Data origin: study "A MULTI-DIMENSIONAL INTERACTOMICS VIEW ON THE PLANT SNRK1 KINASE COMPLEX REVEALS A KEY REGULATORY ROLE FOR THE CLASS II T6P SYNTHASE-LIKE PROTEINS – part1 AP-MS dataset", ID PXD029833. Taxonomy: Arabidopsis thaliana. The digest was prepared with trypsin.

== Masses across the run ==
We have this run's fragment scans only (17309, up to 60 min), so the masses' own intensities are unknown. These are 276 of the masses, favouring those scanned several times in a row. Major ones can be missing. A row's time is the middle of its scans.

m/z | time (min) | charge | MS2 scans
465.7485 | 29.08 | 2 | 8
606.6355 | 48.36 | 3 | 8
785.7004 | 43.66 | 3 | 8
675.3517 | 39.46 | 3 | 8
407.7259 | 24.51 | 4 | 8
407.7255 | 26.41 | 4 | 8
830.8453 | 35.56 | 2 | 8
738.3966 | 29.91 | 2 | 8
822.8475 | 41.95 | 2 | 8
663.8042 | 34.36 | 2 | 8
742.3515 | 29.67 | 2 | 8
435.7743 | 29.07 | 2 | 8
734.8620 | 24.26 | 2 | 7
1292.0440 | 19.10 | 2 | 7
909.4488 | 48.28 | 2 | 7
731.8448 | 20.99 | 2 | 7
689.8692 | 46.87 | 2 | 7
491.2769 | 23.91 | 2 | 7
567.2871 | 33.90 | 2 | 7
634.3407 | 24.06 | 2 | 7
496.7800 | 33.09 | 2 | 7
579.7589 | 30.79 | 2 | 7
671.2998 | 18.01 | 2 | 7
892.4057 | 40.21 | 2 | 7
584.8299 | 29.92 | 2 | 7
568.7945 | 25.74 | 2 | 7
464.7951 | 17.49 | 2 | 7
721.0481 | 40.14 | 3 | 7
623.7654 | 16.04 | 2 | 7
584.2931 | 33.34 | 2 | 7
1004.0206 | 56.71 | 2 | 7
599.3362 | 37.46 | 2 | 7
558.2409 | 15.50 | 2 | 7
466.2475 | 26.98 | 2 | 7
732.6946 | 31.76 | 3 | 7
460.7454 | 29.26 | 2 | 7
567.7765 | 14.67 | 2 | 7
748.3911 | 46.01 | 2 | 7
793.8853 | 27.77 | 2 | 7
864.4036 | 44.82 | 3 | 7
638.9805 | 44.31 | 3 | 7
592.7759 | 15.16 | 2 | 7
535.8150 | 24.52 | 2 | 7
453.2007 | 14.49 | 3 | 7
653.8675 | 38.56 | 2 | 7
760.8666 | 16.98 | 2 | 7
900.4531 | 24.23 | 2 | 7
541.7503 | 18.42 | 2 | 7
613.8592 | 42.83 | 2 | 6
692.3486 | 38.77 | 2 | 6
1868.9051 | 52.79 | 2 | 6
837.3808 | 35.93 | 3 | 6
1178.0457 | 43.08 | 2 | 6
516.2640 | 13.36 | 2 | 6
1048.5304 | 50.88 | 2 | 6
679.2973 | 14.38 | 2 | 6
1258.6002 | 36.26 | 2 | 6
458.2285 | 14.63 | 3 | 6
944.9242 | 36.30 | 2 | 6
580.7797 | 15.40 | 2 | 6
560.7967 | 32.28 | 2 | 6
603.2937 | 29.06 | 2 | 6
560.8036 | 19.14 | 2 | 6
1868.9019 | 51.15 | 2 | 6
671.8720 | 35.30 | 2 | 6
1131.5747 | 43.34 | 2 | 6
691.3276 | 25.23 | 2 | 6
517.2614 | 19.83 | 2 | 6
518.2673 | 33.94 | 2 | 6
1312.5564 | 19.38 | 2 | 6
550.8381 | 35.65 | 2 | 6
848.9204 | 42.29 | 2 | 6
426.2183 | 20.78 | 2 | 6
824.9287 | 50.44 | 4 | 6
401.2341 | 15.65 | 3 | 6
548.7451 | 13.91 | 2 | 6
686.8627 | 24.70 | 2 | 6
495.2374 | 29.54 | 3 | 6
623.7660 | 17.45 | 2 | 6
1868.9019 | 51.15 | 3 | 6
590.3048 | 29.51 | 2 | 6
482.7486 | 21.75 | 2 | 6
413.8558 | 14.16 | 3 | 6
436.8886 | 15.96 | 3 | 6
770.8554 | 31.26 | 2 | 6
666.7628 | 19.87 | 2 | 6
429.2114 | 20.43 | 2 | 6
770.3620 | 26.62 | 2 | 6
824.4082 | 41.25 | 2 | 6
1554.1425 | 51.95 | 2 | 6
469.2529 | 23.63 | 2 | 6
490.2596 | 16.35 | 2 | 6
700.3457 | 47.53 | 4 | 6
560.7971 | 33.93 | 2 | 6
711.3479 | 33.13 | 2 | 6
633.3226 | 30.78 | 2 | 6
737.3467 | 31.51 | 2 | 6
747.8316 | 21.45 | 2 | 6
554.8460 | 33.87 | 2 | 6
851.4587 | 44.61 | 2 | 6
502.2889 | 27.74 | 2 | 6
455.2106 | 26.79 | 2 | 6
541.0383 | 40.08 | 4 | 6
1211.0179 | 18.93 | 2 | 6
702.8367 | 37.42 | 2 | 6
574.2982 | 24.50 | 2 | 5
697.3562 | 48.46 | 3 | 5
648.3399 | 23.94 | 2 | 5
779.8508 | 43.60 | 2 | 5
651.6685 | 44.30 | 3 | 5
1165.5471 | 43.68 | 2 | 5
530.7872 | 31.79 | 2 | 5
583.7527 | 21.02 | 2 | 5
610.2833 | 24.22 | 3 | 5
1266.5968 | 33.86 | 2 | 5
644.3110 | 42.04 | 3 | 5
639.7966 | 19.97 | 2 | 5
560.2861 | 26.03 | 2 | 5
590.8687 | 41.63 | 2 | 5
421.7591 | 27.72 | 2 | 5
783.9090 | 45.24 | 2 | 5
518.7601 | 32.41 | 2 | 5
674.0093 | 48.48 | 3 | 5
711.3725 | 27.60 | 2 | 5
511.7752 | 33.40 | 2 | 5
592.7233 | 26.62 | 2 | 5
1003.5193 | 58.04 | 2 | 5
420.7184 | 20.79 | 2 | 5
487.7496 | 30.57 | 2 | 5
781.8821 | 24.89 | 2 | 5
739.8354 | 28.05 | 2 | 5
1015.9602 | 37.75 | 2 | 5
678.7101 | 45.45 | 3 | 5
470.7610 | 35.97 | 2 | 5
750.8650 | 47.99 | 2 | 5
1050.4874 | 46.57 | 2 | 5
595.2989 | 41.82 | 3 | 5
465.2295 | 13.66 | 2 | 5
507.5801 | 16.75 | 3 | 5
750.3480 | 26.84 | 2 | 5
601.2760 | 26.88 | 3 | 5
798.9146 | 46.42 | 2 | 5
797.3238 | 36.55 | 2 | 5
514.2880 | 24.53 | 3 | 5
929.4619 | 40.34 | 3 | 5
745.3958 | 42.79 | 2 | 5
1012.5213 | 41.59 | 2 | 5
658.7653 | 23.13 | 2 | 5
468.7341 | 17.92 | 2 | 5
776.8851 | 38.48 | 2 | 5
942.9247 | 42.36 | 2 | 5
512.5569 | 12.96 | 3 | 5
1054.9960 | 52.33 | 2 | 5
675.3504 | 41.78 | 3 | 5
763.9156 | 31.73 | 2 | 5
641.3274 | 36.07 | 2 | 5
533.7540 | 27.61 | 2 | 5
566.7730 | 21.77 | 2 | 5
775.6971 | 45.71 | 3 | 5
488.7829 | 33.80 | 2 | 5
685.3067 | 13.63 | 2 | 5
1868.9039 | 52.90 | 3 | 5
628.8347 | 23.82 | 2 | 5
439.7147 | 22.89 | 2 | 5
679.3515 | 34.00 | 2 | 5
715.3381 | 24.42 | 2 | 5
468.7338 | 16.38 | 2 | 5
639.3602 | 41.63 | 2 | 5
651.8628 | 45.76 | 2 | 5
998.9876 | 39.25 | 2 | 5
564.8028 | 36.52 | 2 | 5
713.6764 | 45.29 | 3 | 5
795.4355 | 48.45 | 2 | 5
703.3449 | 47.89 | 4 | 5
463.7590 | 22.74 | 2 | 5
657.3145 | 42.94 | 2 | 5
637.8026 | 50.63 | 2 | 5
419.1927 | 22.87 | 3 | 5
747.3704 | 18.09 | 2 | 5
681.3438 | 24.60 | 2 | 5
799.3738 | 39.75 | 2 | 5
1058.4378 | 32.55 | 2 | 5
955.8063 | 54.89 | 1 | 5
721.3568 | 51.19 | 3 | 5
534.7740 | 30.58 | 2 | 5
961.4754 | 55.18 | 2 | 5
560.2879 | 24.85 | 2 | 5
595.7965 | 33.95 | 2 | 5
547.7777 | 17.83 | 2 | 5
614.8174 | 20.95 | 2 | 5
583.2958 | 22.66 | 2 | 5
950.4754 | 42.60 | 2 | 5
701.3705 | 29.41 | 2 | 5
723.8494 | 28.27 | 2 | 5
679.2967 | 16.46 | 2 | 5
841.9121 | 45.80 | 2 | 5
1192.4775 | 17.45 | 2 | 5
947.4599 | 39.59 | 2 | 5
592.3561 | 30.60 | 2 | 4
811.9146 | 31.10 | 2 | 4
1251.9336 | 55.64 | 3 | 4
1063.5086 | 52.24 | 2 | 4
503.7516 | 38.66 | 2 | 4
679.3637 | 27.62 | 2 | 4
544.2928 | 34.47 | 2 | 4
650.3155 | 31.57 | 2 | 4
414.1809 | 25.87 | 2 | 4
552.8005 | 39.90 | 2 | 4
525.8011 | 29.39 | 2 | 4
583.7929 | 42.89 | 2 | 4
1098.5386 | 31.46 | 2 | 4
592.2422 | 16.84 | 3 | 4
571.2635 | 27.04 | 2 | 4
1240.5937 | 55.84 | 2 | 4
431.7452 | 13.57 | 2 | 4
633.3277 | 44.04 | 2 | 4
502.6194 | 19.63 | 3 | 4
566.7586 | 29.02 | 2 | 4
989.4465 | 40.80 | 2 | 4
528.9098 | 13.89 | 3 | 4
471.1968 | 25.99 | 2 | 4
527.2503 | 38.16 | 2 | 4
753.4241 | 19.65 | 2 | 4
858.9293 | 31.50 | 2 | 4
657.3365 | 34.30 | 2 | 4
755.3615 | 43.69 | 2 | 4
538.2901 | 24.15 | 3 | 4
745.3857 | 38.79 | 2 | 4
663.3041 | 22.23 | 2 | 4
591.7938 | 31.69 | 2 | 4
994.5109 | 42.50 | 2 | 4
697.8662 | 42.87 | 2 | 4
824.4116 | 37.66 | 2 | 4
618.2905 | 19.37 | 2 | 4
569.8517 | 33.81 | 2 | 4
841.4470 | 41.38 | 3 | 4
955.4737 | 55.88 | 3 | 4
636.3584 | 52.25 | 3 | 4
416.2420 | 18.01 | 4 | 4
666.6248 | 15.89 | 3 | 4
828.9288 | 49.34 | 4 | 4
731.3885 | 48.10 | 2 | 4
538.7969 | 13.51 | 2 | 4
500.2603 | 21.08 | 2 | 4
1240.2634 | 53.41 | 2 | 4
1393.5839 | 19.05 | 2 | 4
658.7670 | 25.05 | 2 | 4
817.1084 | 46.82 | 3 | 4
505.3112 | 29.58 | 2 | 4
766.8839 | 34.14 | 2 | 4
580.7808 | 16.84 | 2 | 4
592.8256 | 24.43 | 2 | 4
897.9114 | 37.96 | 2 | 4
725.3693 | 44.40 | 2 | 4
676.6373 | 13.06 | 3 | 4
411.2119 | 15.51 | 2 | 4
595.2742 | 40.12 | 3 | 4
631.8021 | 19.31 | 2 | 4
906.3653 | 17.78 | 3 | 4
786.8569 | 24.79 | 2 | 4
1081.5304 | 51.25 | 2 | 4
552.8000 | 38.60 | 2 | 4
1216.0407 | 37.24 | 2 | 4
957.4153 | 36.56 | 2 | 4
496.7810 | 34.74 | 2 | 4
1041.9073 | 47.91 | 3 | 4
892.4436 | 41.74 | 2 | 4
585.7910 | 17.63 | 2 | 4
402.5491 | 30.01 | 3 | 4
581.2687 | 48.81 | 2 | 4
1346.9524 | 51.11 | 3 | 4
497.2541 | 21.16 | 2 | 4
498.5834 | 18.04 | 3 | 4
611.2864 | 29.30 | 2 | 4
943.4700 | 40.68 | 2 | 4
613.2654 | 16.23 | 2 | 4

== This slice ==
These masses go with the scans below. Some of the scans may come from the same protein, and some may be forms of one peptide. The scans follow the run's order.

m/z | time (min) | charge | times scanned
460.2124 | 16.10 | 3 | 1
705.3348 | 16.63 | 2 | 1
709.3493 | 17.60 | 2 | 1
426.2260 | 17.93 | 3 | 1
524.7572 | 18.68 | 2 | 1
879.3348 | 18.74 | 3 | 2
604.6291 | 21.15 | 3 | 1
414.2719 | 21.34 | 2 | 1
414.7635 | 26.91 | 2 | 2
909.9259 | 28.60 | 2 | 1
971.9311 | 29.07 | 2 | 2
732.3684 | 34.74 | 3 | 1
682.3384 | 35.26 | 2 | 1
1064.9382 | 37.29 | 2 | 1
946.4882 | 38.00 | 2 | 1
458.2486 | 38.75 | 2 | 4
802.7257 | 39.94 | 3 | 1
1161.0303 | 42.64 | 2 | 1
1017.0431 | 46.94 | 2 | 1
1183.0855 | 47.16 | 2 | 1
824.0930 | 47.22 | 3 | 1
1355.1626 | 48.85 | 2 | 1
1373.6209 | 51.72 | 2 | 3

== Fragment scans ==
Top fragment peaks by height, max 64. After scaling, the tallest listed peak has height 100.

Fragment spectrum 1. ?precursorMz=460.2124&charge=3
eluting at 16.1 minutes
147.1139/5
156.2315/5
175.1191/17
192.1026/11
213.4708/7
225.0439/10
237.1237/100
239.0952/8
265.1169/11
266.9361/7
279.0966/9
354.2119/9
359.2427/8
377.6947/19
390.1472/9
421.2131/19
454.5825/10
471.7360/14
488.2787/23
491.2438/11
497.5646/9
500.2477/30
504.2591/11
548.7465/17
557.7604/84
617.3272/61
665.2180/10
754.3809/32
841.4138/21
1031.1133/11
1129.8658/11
Leading candidate: TYDGTSHEELAR (prob. 99%)
From: Midasin (MDN1, A0A1P8AUY4)
What each peak is: 175.1191 [y1] | 237.1237 [a2] | 265.1169 [b2] | 279.0966 [internal YD] | 359.2427 [y3] | 377.6947 [y6^2+] | 421.2131 [y7^2+] | 471.7360 [y8^2+] | 488.2787 [y4] | 491.2438 [y9-18^2+] | 500.2477 [y9^2+] | 548.7465 [y10-18^2+] | 557.7604 [y10^2+] | 617.3272 [y5] | 754.3809 [y6] | 841.4138 [y7]

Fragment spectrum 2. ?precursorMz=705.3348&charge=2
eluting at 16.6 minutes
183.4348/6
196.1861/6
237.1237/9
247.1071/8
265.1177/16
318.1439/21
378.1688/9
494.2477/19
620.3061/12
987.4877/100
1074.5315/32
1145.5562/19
Leading candidate: YTASPSSGVSSNPR (prob. 60%); another sequence or form (prob. 40%)
From: hypothetical protein (AXX17_At2g42290, A0A178W0N5), if the peptide is right
What each peak is: 237.1237 [a2] | 247.1071 [b2-18] | 265.1177 [b2] | 318.1439 [b3-18] | 494.2477 [y10^2+] | 987.4877 [y10] | 1145.5562 [y12]

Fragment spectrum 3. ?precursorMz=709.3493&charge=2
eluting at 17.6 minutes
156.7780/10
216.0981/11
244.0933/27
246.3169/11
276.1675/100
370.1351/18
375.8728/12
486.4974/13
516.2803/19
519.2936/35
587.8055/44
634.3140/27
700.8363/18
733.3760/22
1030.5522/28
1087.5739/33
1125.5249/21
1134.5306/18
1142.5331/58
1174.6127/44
Leading candidate: NESGPSIVDKDTR (prob. 99%)
From: Midasin (MDN1, A0A1P8AUY4)
What each peak is: 216.0981 [a2] | 244.0933 [b2] | 276.1675 [y2] | 370.1351 [b4-18] | 519.2936 [y4] | 587.8055 [y11^2+] | 634.3140 [y5] | 700.8363 [precursor-17^2+] | 733.3760 [y6] | 1030.5522 [y9] | 1087.5739 [y10] | 1142.5331 [b11] | 1174.6127 [y11]

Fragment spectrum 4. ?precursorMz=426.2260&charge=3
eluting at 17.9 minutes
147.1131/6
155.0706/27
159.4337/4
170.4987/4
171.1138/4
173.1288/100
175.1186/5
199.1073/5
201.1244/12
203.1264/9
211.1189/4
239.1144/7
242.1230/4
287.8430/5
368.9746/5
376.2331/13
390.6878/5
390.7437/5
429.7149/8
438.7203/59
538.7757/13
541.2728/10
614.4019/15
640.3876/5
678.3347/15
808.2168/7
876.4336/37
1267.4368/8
Leading candidate: SISLPTHHQEK (prob. 99%)
From: Similarity to transcription regulator (Q9FK48)
What each peak is: 147.1131 [y1] | 171.1138 [internal PT-28] | 173.1288 [a2] | 199.1073 [internal PT] | 201.1244 [b2] | 211.1189 [internal TH-28] | 239.1144 [internal TH] | 429.7149 [y7-18^2+] | 438.7203 [y7^2+] | 538.7757 [y9^2+] | 541.2728 [y4] | 678.3347 [y5] | 876.4336 [y7]

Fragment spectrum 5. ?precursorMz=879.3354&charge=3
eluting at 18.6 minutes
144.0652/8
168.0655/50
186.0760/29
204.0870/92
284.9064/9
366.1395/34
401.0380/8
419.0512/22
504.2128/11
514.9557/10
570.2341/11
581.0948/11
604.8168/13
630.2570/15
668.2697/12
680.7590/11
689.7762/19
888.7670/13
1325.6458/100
Leading candidate: no confident match

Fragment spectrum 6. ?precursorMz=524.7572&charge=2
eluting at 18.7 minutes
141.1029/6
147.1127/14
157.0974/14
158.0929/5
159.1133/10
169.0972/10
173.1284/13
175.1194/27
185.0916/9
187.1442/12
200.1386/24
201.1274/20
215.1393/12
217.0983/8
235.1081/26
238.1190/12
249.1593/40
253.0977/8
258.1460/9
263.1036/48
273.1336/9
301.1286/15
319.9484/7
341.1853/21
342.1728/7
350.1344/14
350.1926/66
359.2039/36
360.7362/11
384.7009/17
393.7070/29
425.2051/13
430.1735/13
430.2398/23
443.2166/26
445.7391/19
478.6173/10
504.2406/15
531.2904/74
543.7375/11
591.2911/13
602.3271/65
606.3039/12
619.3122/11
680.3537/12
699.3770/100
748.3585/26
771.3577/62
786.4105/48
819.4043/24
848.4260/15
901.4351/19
Leading candidate: FDSPATAPSR (prob. 99%)
From: FCS-Like Zinc finger 15 (FLZ15, Q9FH22)
What each peak is: 141.1029 [internal PA-28] | 157.0974 [internal SP-28] | 158.0929 [y1-17] | 169.0972 [internal PA] | 175.1194 [y1] | 185.0916 [internal SP] | 235.1081 [a2] | 263.1036 [b2] | 341.1853 [y7-18^2+] | 342.1728 [y3-17] | 350.1344 [b3] | 350.1926 [y7^2+] | 359.2039 [y3] | 384.7009 [y8-18^2+] | 393.7070 [y8^2+] | 430.2398 [y4] | 531.2904 [y5] | 602.3271 [y6] | 699.3770 [y7] | 786.4105 [y8] | 901.4351 [y9]

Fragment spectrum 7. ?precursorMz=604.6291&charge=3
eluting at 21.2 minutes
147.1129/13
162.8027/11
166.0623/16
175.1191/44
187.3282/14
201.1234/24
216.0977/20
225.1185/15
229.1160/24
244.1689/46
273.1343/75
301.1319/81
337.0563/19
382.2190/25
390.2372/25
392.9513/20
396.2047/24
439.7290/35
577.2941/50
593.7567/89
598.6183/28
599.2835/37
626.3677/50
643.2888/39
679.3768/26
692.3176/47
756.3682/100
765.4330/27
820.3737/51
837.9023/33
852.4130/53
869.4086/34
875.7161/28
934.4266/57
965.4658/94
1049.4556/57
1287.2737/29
Leading candidate: HYLLVHDNQDATTER (prob. 99%)
From: Tetratricopeptide repeat (TPR)-like superfamily protein (TRAPPC8, F4KCR0)
What each peak is: 175.1191 [y1] | 273.1343 [a2] | 301.1319 [b2] | 382.2190 [b6^2+] | 390.2372 [internal YLL] | 396.2047 [b3-18] | 439.7290 [b7^2+] | 577.2941 [y5] | 593.7567 [y10^2+] | 598.6183 [precursor-18^3+] | 626.3677 [b5] | 643.2888 [y11^2+] | 692.3176 [y6] | 756.3682 [y13^2+] | 820.3737 [y7] | 837.9023 [y14^2+] | 934.4266 [y8] | 1049.4556 [y9]

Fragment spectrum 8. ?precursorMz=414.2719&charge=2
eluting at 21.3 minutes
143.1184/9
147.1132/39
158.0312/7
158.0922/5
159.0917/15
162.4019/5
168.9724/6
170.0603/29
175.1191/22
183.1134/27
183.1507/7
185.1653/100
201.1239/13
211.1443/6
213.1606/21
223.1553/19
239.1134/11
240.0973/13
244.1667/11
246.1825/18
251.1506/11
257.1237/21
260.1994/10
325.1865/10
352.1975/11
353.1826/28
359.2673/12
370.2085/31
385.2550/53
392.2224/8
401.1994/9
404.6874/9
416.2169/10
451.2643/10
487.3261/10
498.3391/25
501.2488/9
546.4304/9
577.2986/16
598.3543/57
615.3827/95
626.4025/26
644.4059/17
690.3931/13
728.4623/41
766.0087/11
Leading candidate: VIQQIVK (prob. 98%)
From: Uncharacterized protein (AXX17_At5g16920, A0A178UJH9)
What each peak is: 147.1132 [y1] | 185.1653 [a2] | 213.1606 [b2] | 244.1667 [y4^2+] | 246.1825 [y2] | 257.1237 [internal QQ] | 359.2673 [y3] | 370.2085 [internal IQQ] | 451.2643 [b4-18] | 487.3261 [y4] | 598.3543 [y5-17] | 615.3827 [y5] | 728.4623 [y6]

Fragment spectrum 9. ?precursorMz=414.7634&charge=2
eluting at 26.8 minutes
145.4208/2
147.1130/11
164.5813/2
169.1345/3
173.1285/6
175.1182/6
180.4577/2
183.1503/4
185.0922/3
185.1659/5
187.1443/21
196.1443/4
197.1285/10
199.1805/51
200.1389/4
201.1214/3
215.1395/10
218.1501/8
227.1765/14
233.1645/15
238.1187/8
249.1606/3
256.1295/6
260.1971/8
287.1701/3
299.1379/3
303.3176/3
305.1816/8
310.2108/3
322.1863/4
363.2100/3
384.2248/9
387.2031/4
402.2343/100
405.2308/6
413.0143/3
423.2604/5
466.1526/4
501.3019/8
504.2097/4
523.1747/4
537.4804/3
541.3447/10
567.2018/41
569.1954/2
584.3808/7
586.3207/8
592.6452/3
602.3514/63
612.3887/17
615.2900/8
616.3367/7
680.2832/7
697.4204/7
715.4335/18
Leading candidate: LLTVPSAK (prob. 99%)
From: Small ribosomal subunit protein eS12z (RPS12A, Q9S9P1) (or a close relative)
What each peak is: 147.1130 [y1] | 169.1345 [internal VP-28] | 185.0922 [internal PS] | 187.1443 [internal LT-28] | 197.1285 [internal VP] | 199.1805 [a2] | 200.1389 [y2-18] | 201.1214 [y2-17] | 215.1395 [internal LT] | 218.1501 [y2] | 227.1765 [b2] | 238.1187 [internal PSA-18] | 256.1295 [internal PSA] | 287.1701 [y3-18] | 305.1816 [y3] | 310.2108 [b3-18] | 384.2248 [y4-18] | 402.2343 [y4] | 501.3019 [y5] | 602.3514 [y6] | 697.4204 [y7-18] | 715.4335 [y7]

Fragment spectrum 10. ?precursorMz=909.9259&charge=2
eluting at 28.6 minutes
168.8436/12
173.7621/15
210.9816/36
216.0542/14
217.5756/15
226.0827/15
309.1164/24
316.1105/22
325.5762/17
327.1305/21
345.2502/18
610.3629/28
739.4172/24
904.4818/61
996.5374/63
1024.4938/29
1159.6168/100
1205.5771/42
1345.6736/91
Leading candidate: ENTEGEYSGLEHQVVK (prob. 90%)
From: Isocitrate dehydrogenase [NAD] catalytic subunit 6, mitochondrial (IDH6, Q8LG77)
What each peak is: 226.0827 [b2-18] | 327.1305 [b3-18] | 345.2502 [y3] | 610.3629 [y5] | 739.4172 [y6] | 996.5374 [y9] | 1159.6168 [y10] | 1345.6736 [y12]

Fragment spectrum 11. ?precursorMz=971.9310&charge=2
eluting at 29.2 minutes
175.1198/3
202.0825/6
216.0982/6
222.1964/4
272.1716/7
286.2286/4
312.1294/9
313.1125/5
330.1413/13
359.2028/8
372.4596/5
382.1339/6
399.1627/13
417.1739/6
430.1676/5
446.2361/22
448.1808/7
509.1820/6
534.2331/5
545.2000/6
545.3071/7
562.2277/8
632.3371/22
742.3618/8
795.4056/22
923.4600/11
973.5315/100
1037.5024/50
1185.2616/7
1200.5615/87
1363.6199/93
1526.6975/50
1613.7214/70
Leading candidate: NSQSYYYNQYSVSSPR (prob. 99%)
From: FCS-Like Zinc finger 1 (FLZ1, Q9FGQ9)
What each peak is: 175.1198 [y1] | 202.0825 [b2] | 216.0982 [internal SQ] | 272.1716 [y2] | 312.1294 [b3-18] | 313.1125 [b3-17] | 330.1413 [b3] | 359.2028 [y3] | 399.1627 [b4-18] | 417.1739 [b4] | 446.2361 [y4] | 545.3071 [y5] | 562.2277 [b5-18] | 632.3371 [y6] | 795.4056 [y7] | 923.4600 [y8] | 1037.5024 [y9] | 1200.5615 [y10] | 1363.6199 [y11] | 1526.6975 [y12] | 1613.7214 [y13]

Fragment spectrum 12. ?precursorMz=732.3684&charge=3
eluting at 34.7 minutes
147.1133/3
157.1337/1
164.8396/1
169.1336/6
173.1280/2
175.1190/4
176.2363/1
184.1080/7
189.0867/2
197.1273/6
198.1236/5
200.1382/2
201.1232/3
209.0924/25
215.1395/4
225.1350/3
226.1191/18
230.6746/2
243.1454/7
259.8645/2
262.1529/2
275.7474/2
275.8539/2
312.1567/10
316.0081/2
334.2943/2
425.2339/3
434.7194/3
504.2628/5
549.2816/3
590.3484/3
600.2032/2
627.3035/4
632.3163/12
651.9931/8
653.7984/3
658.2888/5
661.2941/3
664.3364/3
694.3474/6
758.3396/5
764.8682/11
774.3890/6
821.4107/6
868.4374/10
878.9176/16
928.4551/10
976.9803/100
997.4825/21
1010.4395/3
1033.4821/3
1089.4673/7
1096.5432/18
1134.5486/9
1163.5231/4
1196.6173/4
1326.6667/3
Leading candidate: NKPVDLSDMVVEHVQQNSR (prob. 99%)
From: Proline-rich spliceosome-associated (PSP) family protein (At4g21660, A0A1P8B4Y6)
What each peak is: 169.1336 [internal PV-28] | 173.1280 [internal LS-28] | 175.1190 [y1] | 197.1273 [internal PV] | 201.1232 [internal LS] | 225.1350 [b2-18] | 226.1191 [b2-17] | 243.1454 [b2] | 262.1529 [y2] | 312.1567 [internal PVD] | 434.7194 [y7^2+] | 627.3035 [internal PVDLSD] | 632.3163 [y5] | 664.3364 [b12^2+] | 764.8682 [y13^2+] | 821.4107 [y14^2+] | 868.4374 [y7] | 878.9176 [y15^2+] | 928.4551 [y16^2+] | 976.9803 [y17^2+] | 997.4825 [y8] | 1096.5432 [y9] | 1326.6667 [y11]

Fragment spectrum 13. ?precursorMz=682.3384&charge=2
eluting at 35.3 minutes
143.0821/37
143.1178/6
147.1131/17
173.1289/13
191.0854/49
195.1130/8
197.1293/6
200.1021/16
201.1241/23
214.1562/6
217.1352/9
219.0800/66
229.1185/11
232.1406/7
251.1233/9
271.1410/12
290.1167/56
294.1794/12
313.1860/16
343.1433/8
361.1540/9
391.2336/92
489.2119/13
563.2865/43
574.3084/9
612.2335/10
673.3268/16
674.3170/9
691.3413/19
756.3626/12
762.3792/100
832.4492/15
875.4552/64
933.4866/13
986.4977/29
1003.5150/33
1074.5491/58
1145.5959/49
Leading candidate: SMAAQLAQGDPFK (prob. 99%)
From: Pentatricopeptide repeat-containing protein At1g80270, mitochondrial (At1g80270, Q9C977)
What each peak is: 143.0821 [internal AA] | 147.1131 [y1] | 191.0854 [a2] | 200.1021 [internal AQ] | 219.0800 [b2] | 271.1410 [internal AAQ] | 290.1167 [b3] | 294.1794 [y2] | 313.1860 [internal AQL] | 343.1433 [b4-18] | 361.1540 [b4] | 391.2336 [y3] | 489.2119 [b5] | 563.2865 [y5] | 673.3268 [b7] | 674.3170 [y6-17] | 691.3413 [y6] | 762.3792 [y7] | 875.4552 [y8] | 986.4977 [y9-17] | 1003.5150 [y9] | 1074.5491 [y10] | 1145.5959 [y11]

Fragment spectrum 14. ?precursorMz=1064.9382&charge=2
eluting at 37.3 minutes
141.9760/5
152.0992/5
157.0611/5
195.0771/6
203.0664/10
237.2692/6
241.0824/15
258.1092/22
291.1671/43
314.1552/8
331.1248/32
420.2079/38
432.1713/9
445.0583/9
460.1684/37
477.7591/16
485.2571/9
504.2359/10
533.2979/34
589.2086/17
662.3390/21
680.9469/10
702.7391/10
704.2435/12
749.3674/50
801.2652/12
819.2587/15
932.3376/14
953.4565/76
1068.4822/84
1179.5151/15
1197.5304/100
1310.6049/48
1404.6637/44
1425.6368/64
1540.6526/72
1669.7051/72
Leading candidate: SDQEEDDLEDGFSELEGSK (prob. 99%)
From: Pentatricopeptide repeat-containing protein At1g80270, mitochondrial (At1g80270, Q9C977)
What each peak is: 203.0664 [b2] | 258.1092 [internal QE] | 291.1671 [y3] | 331.1248 [b3] | 420.2079 [y4] | 432.1713 [a4] | 460.1684 [b4] | 533.2979 [y5] | 589.2086 [b5] | 662.3390 [y6] | 704.2435 [b6] | 749.3674 [y7] | 801.2652 [b7-18] | 819.2587 [b7] | 932.3376 [b8] | 953.4565 [y9] | 1068.4822 [y10] | 1179.5151 [y11-18] | 1197.5304 [y11] | 1310.6049 [y12] | 1425.6368 [y13] | 1540.6526 [y14] | 1669.7051 [y15]

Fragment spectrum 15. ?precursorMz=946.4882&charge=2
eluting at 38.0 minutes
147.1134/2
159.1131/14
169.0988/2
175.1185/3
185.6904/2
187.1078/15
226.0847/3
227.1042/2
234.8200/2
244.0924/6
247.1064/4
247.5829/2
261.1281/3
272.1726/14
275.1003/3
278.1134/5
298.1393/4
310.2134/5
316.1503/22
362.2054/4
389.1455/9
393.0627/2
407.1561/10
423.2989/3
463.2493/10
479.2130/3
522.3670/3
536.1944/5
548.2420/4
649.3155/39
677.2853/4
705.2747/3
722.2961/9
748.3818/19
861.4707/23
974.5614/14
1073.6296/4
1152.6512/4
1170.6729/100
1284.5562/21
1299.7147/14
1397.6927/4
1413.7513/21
Leading candidate: SVEYNEPVLLVGETGTGK (prob. 99%)
From: Midasin (MDN1, A0A1P8AUY4)
What each peak is: 147.1134 [y1] | 159.1131 [a2] | 169.0988 [b2-18] | 187.1078 [b2] | 227.1042 [internal EP] | 244.0924 [internal NE] | 278.1134 [internal YN] | 298.1393 [b3-18] | 310.2134 [internal PVL] | 316.1503 [b3] | 362.2054 [y4] | 389.1455 [internal EYN-18] | 407.1561 [internal EYN] | 423.2989 [internal PVLL] | 463.2493 [y5] | 479.2130 [b4] | 522.3670 [internal PVLLV] | 649.3155 [y7] | 705.2747 [b6-17] | 722.2961 [b6] | 748.3818 [y8] | 861.4707 [y9] | 974.5614 [y10] | 1073.6296 [y11] | 1152.6512 [y12-18] | 1170.6729 [y12] | 1299.7147 [y13] | 1413.7513 [y14]

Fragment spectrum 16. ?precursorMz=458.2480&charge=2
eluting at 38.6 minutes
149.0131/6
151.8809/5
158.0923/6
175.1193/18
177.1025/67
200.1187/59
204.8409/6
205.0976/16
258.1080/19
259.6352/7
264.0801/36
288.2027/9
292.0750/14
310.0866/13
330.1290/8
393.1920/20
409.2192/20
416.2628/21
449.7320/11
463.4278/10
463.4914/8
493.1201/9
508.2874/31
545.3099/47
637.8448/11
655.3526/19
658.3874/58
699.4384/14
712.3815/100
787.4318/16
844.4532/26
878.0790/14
Leading candidate: QELEQLR (prob. 50%); QELEQIR (prob. 50%)
From: BET9 (AXX17_At5g13730, A0A178UQF2) (or a close relative)
What each peak is (first sequence): 158.0923 [y1-17] | 175.1193 [y1] | 258.1080 [b2] | 288.2027 [y2] | 416.2628 [y3] | 449.7320 [precursor-17^2+] | 545.3099 [y4] | 658.3874 [y5] | 787.4318 [y6]

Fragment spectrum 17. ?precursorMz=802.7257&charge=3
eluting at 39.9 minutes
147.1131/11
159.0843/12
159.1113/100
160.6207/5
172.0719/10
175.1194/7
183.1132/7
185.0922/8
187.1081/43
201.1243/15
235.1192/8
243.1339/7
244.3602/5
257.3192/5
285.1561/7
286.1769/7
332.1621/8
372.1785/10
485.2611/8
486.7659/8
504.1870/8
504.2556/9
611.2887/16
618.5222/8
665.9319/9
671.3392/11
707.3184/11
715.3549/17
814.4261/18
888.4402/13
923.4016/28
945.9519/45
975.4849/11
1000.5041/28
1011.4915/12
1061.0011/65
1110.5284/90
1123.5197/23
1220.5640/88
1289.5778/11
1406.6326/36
Leading candidate: SVVTEPHHIWPSLTDDQWMK (prob. 90%)
From: Pre-mRNA-processing-splicing factor 8A (PRP8A, Q9SSD2)
What each peak is: 147.1131 [y1] | 159.1113 [a2] | 183.1132 [internal VT-18] | 185.0922 [internal PS] | 187.1081 [b2] | 201.1243 [internal VT] | 235.1192 [internal PH] | 286.1769 [b3] | 372.1785 [internal PHH] | 485.2611 [internal PHHI] | 671.3392 [internal PHHIW] | 707.3184 [y5] | 923.4016 [y7] | 945.9519 [y15^2+] | 1061.0011 [y17^2+] | 1110.5284 [y18^2+] | 1123.5197 [y9] | 1220.5640 [y10] | 1406.6326 [y11]

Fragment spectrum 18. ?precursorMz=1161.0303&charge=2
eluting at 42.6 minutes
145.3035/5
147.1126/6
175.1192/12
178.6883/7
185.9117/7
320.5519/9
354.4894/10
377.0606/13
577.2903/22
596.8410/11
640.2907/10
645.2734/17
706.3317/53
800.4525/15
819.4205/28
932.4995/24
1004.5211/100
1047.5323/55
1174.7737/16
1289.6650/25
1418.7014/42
Leading candidate: LSADEEEEEELDLIETDVSR (prob. 90%)
From: Pentatricopeptide repeat-containing protein At1g80270, mitochondrial (At1g80270, Q9C977)
What each peak is: 175.1192 [y1] | 577.2903 [y5] | 645.2734 [b6] | 706.3317 [y6] | 819.4205 [y7] | 932.4995 [y8] | 1047.5323 [y9] | 1289.6650 [y11] | 1418.7014 [y12]

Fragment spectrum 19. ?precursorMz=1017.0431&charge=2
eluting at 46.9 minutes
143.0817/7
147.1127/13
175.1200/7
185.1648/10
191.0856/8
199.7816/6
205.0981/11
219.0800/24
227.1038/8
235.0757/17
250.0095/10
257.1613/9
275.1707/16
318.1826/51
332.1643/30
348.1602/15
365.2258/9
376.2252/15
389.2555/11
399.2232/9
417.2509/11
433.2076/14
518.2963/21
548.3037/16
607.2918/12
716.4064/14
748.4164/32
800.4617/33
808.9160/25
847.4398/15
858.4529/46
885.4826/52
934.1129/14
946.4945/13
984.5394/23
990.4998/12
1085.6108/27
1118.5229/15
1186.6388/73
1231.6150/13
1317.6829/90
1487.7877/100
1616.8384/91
Leading candidate: FGIVEGLMTTVHSITATQK (prob. 99%)
From: Glyceraldehyde-3-phosphate dehydrogenase GAPC2, cytosolic (GAPC2, Q9FX54) (or a close relative)
What each peak is: 147.1127 [y1] | 205.0981 [b2] | 257.1613 [y2-18] | 275.1707 [y2] | 318.1826 [b3] | 376.2252 [y3] | 389.2555 [a4] | 399.2232 [internal GIVE] | 417.2509 [b4] | 548.3037 [y5] | 716.4064 [b7] | 748.4164 [y7] | 808.9160 [y15^2+] | 847.4398 [b8] | 858.4529 [y16^2+] | 885.4826 [y8] | 984.5394 [y9] | 1085.6108 [y10] | 1186.6388 [y11] | 1317.6829 [y12] | 1487.7877 [y14] | 1616.8384 [y15]

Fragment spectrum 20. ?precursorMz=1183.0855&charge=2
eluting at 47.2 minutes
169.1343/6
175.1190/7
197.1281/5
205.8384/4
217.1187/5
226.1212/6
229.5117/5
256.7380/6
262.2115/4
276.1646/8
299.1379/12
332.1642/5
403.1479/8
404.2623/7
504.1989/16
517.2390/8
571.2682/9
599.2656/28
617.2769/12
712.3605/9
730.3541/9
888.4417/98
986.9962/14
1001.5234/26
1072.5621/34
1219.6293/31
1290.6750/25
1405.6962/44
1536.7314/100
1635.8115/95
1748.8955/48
Leading candidate: TEGDTIIVMDAFALPVEGTETR (prob. 99%)
From: COP9 signalosome complex subunit 5a (CSN5A, Q8LAZ7)
What each peak is: 169.1343 [internal PV-28] | 175.1190 [y1] | 197.1281 [internal PV] | 276.1646 [y2] | 403.1479 [b4] | 504.1989 [b5] | 599.2656 [b6-18] | 617.2769 [b6] | 712.3605 [b7-18] | 730.3541 [b7] | 888.4417 [y8] | 1001.5234 [y9] | 1072.5621 [y10] | 1219.6293 [y11] | 1290.6750 [y12] | 1405.6962 [y13] | 1536.7314 [y14] | 1635.8115 [y15] | 1748.8955 [y16]

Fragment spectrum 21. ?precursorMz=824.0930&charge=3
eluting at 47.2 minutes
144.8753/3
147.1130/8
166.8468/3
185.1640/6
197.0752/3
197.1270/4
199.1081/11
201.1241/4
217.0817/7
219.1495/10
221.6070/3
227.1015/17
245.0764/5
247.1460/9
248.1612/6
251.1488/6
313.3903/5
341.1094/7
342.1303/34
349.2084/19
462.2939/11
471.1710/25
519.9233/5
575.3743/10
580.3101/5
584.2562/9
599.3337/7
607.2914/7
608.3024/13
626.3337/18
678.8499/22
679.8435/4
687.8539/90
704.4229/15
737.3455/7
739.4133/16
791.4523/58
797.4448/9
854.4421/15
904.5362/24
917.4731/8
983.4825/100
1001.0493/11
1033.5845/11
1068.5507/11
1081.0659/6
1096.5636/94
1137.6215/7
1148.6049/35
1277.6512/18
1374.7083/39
Leading candidate: unassigned

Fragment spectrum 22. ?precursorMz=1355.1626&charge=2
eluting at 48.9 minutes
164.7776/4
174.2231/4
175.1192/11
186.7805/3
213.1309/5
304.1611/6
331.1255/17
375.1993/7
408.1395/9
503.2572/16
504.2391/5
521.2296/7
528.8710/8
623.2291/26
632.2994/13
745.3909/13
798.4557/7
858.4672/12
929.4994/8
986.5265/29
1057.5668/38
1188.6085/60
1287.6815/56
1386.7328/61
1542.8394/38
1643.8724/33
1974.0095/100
Leading candidate: SQDYEIGDGTTGVVVMAGALLEQAER (prob. 99%)
From: T-complex protein 1 subunit epsilon (CCT5, O04450)
What each peak is: 175.1192 [y1] | 304.1611 [y2] | 331.1255 [b3] | 375.1993 [y3] | 408.1395 [internal DYE] | 503.2572 [y4] | 623.2291 [b5] | 632.2994 [y5] | 745.3909 [y6] | 858.4672 [y7] | 929.4994 [y8] | 986.5265 [y9] | 1057.5668 [y10] | 1188.6085 [y11] | 1287.6815 [y12] | 1386.7328 [y13] | 1542.8394 [y15] | 1643.8724 [y16] | 1974.0095 [y20]

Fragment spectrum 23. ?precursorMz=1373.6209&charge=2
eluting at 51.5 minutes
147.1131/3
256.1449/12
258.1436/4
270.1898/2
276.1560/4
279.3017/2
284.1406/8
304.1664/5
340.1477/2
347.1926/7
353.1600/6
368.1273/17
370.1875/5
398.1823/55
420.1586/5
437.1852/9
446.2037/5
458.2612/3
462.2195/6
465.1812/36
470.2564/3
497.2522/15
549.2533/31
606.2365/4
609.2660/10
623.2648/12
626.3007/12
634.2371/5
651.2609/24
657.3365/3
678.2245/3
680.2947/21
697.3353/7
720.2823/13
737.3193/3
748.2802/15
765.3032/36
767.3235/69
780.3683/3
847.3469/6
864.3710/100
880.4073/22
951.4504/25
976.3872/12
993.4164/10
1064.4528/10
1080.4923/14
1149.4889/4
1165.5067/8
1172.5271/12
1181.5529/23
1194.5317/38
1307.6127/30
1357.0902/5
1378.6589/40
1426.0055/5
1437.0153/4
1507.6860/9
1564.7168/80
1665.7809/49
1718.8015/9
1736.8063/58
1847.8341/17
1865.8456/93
Leading candidate: unidentified

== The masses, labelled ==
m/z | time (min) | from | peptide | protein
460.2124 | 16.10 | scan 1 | TYDGTSHEELAR | MDN1
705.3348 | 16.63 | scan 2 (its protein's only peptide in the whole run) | YTASPSSGVSSNPR (uncertain) | hypothetical protein (A0A178W0N5), if the peptide is right (rests on one peptide)
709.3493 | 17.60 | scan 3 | NESGPSIVDKDTR | MDN1
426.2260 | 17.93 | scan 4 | SISLPTHHQEK | Similarity to transcription regulator (Q9FK48)
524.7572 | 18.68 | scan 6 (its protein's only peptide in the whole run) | FDSPATAPSR | FLZ15 (rests on one peptide)
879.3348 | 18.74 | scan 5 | unlabelled | -
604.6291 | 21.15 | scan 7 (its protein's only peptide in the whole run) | HYLLVHDNQDATTER | TRAPPC8 (rests on one peptide)
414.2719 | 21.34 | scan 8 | VIQQIVK | Uncharacterized protein (A0A178UJH9)
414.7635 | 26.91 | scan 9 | LLTVPSAK | RPS12A (or a close relative)
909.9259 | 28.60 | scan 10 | ENTEGEYSGLEHQVVK | IDH6
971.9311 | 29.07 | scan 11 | NSQSYYYNQYSVSSPR | FLZ1
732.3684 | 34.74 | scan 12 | NKPVDLSDMVVEHVQQNSR | Proline-rich spliceosome-associated (PSP) family protein (A0A1P8B4Y6)
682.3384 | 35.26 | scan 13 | SMAAQLAQGDPFK | At1g80270
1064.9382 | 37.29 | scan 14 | SDQEEDDLEDGFSELEGSK | At1g80270
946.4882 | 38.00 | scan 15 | SVEYNEPVLLVGETGTGK | MDN1
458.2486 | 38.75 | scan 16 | QELEQLR (I or L uncertain) | BET9 (A0A178UQF2) (or a close relative)
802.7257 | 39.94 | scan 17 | SVVTEPHHIWPSLTDDQWMK | PRP8A
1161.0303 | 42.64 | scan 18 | LSADEEEEEELDLIETDVSR | At1g80270
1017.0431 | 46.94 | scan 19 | FGIVEGLMTTVHSITATQK | GAPC2 (or a close relative)
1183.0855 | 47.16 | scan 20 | TEGDTIIVMDAFALPVEGTETR | CSN5A
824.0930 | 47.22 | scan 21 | unlabelled | -
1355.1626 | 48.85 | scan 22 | SQDYEIGDGTTGVVVMAGALLEQAER | CCT5
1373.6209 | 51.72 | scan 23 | unlabelled | -

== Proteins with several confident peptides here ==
- Scans 1, 3 and 15: 3 peptides of Midasin (MDN1, A0A1P8AUY4). These scans cover residues 663-680, 1279-1290 and 4665-4677 of its 5400 residues.
- Scans 13, 14 and 18: 3 peptides of Pentatricopeptide repeat-containing protein At1g80270, mitochondrial (At1g80270, Q9C977). These scans cover residues 70-88, 103-122 and 575-587 of its 596 residues.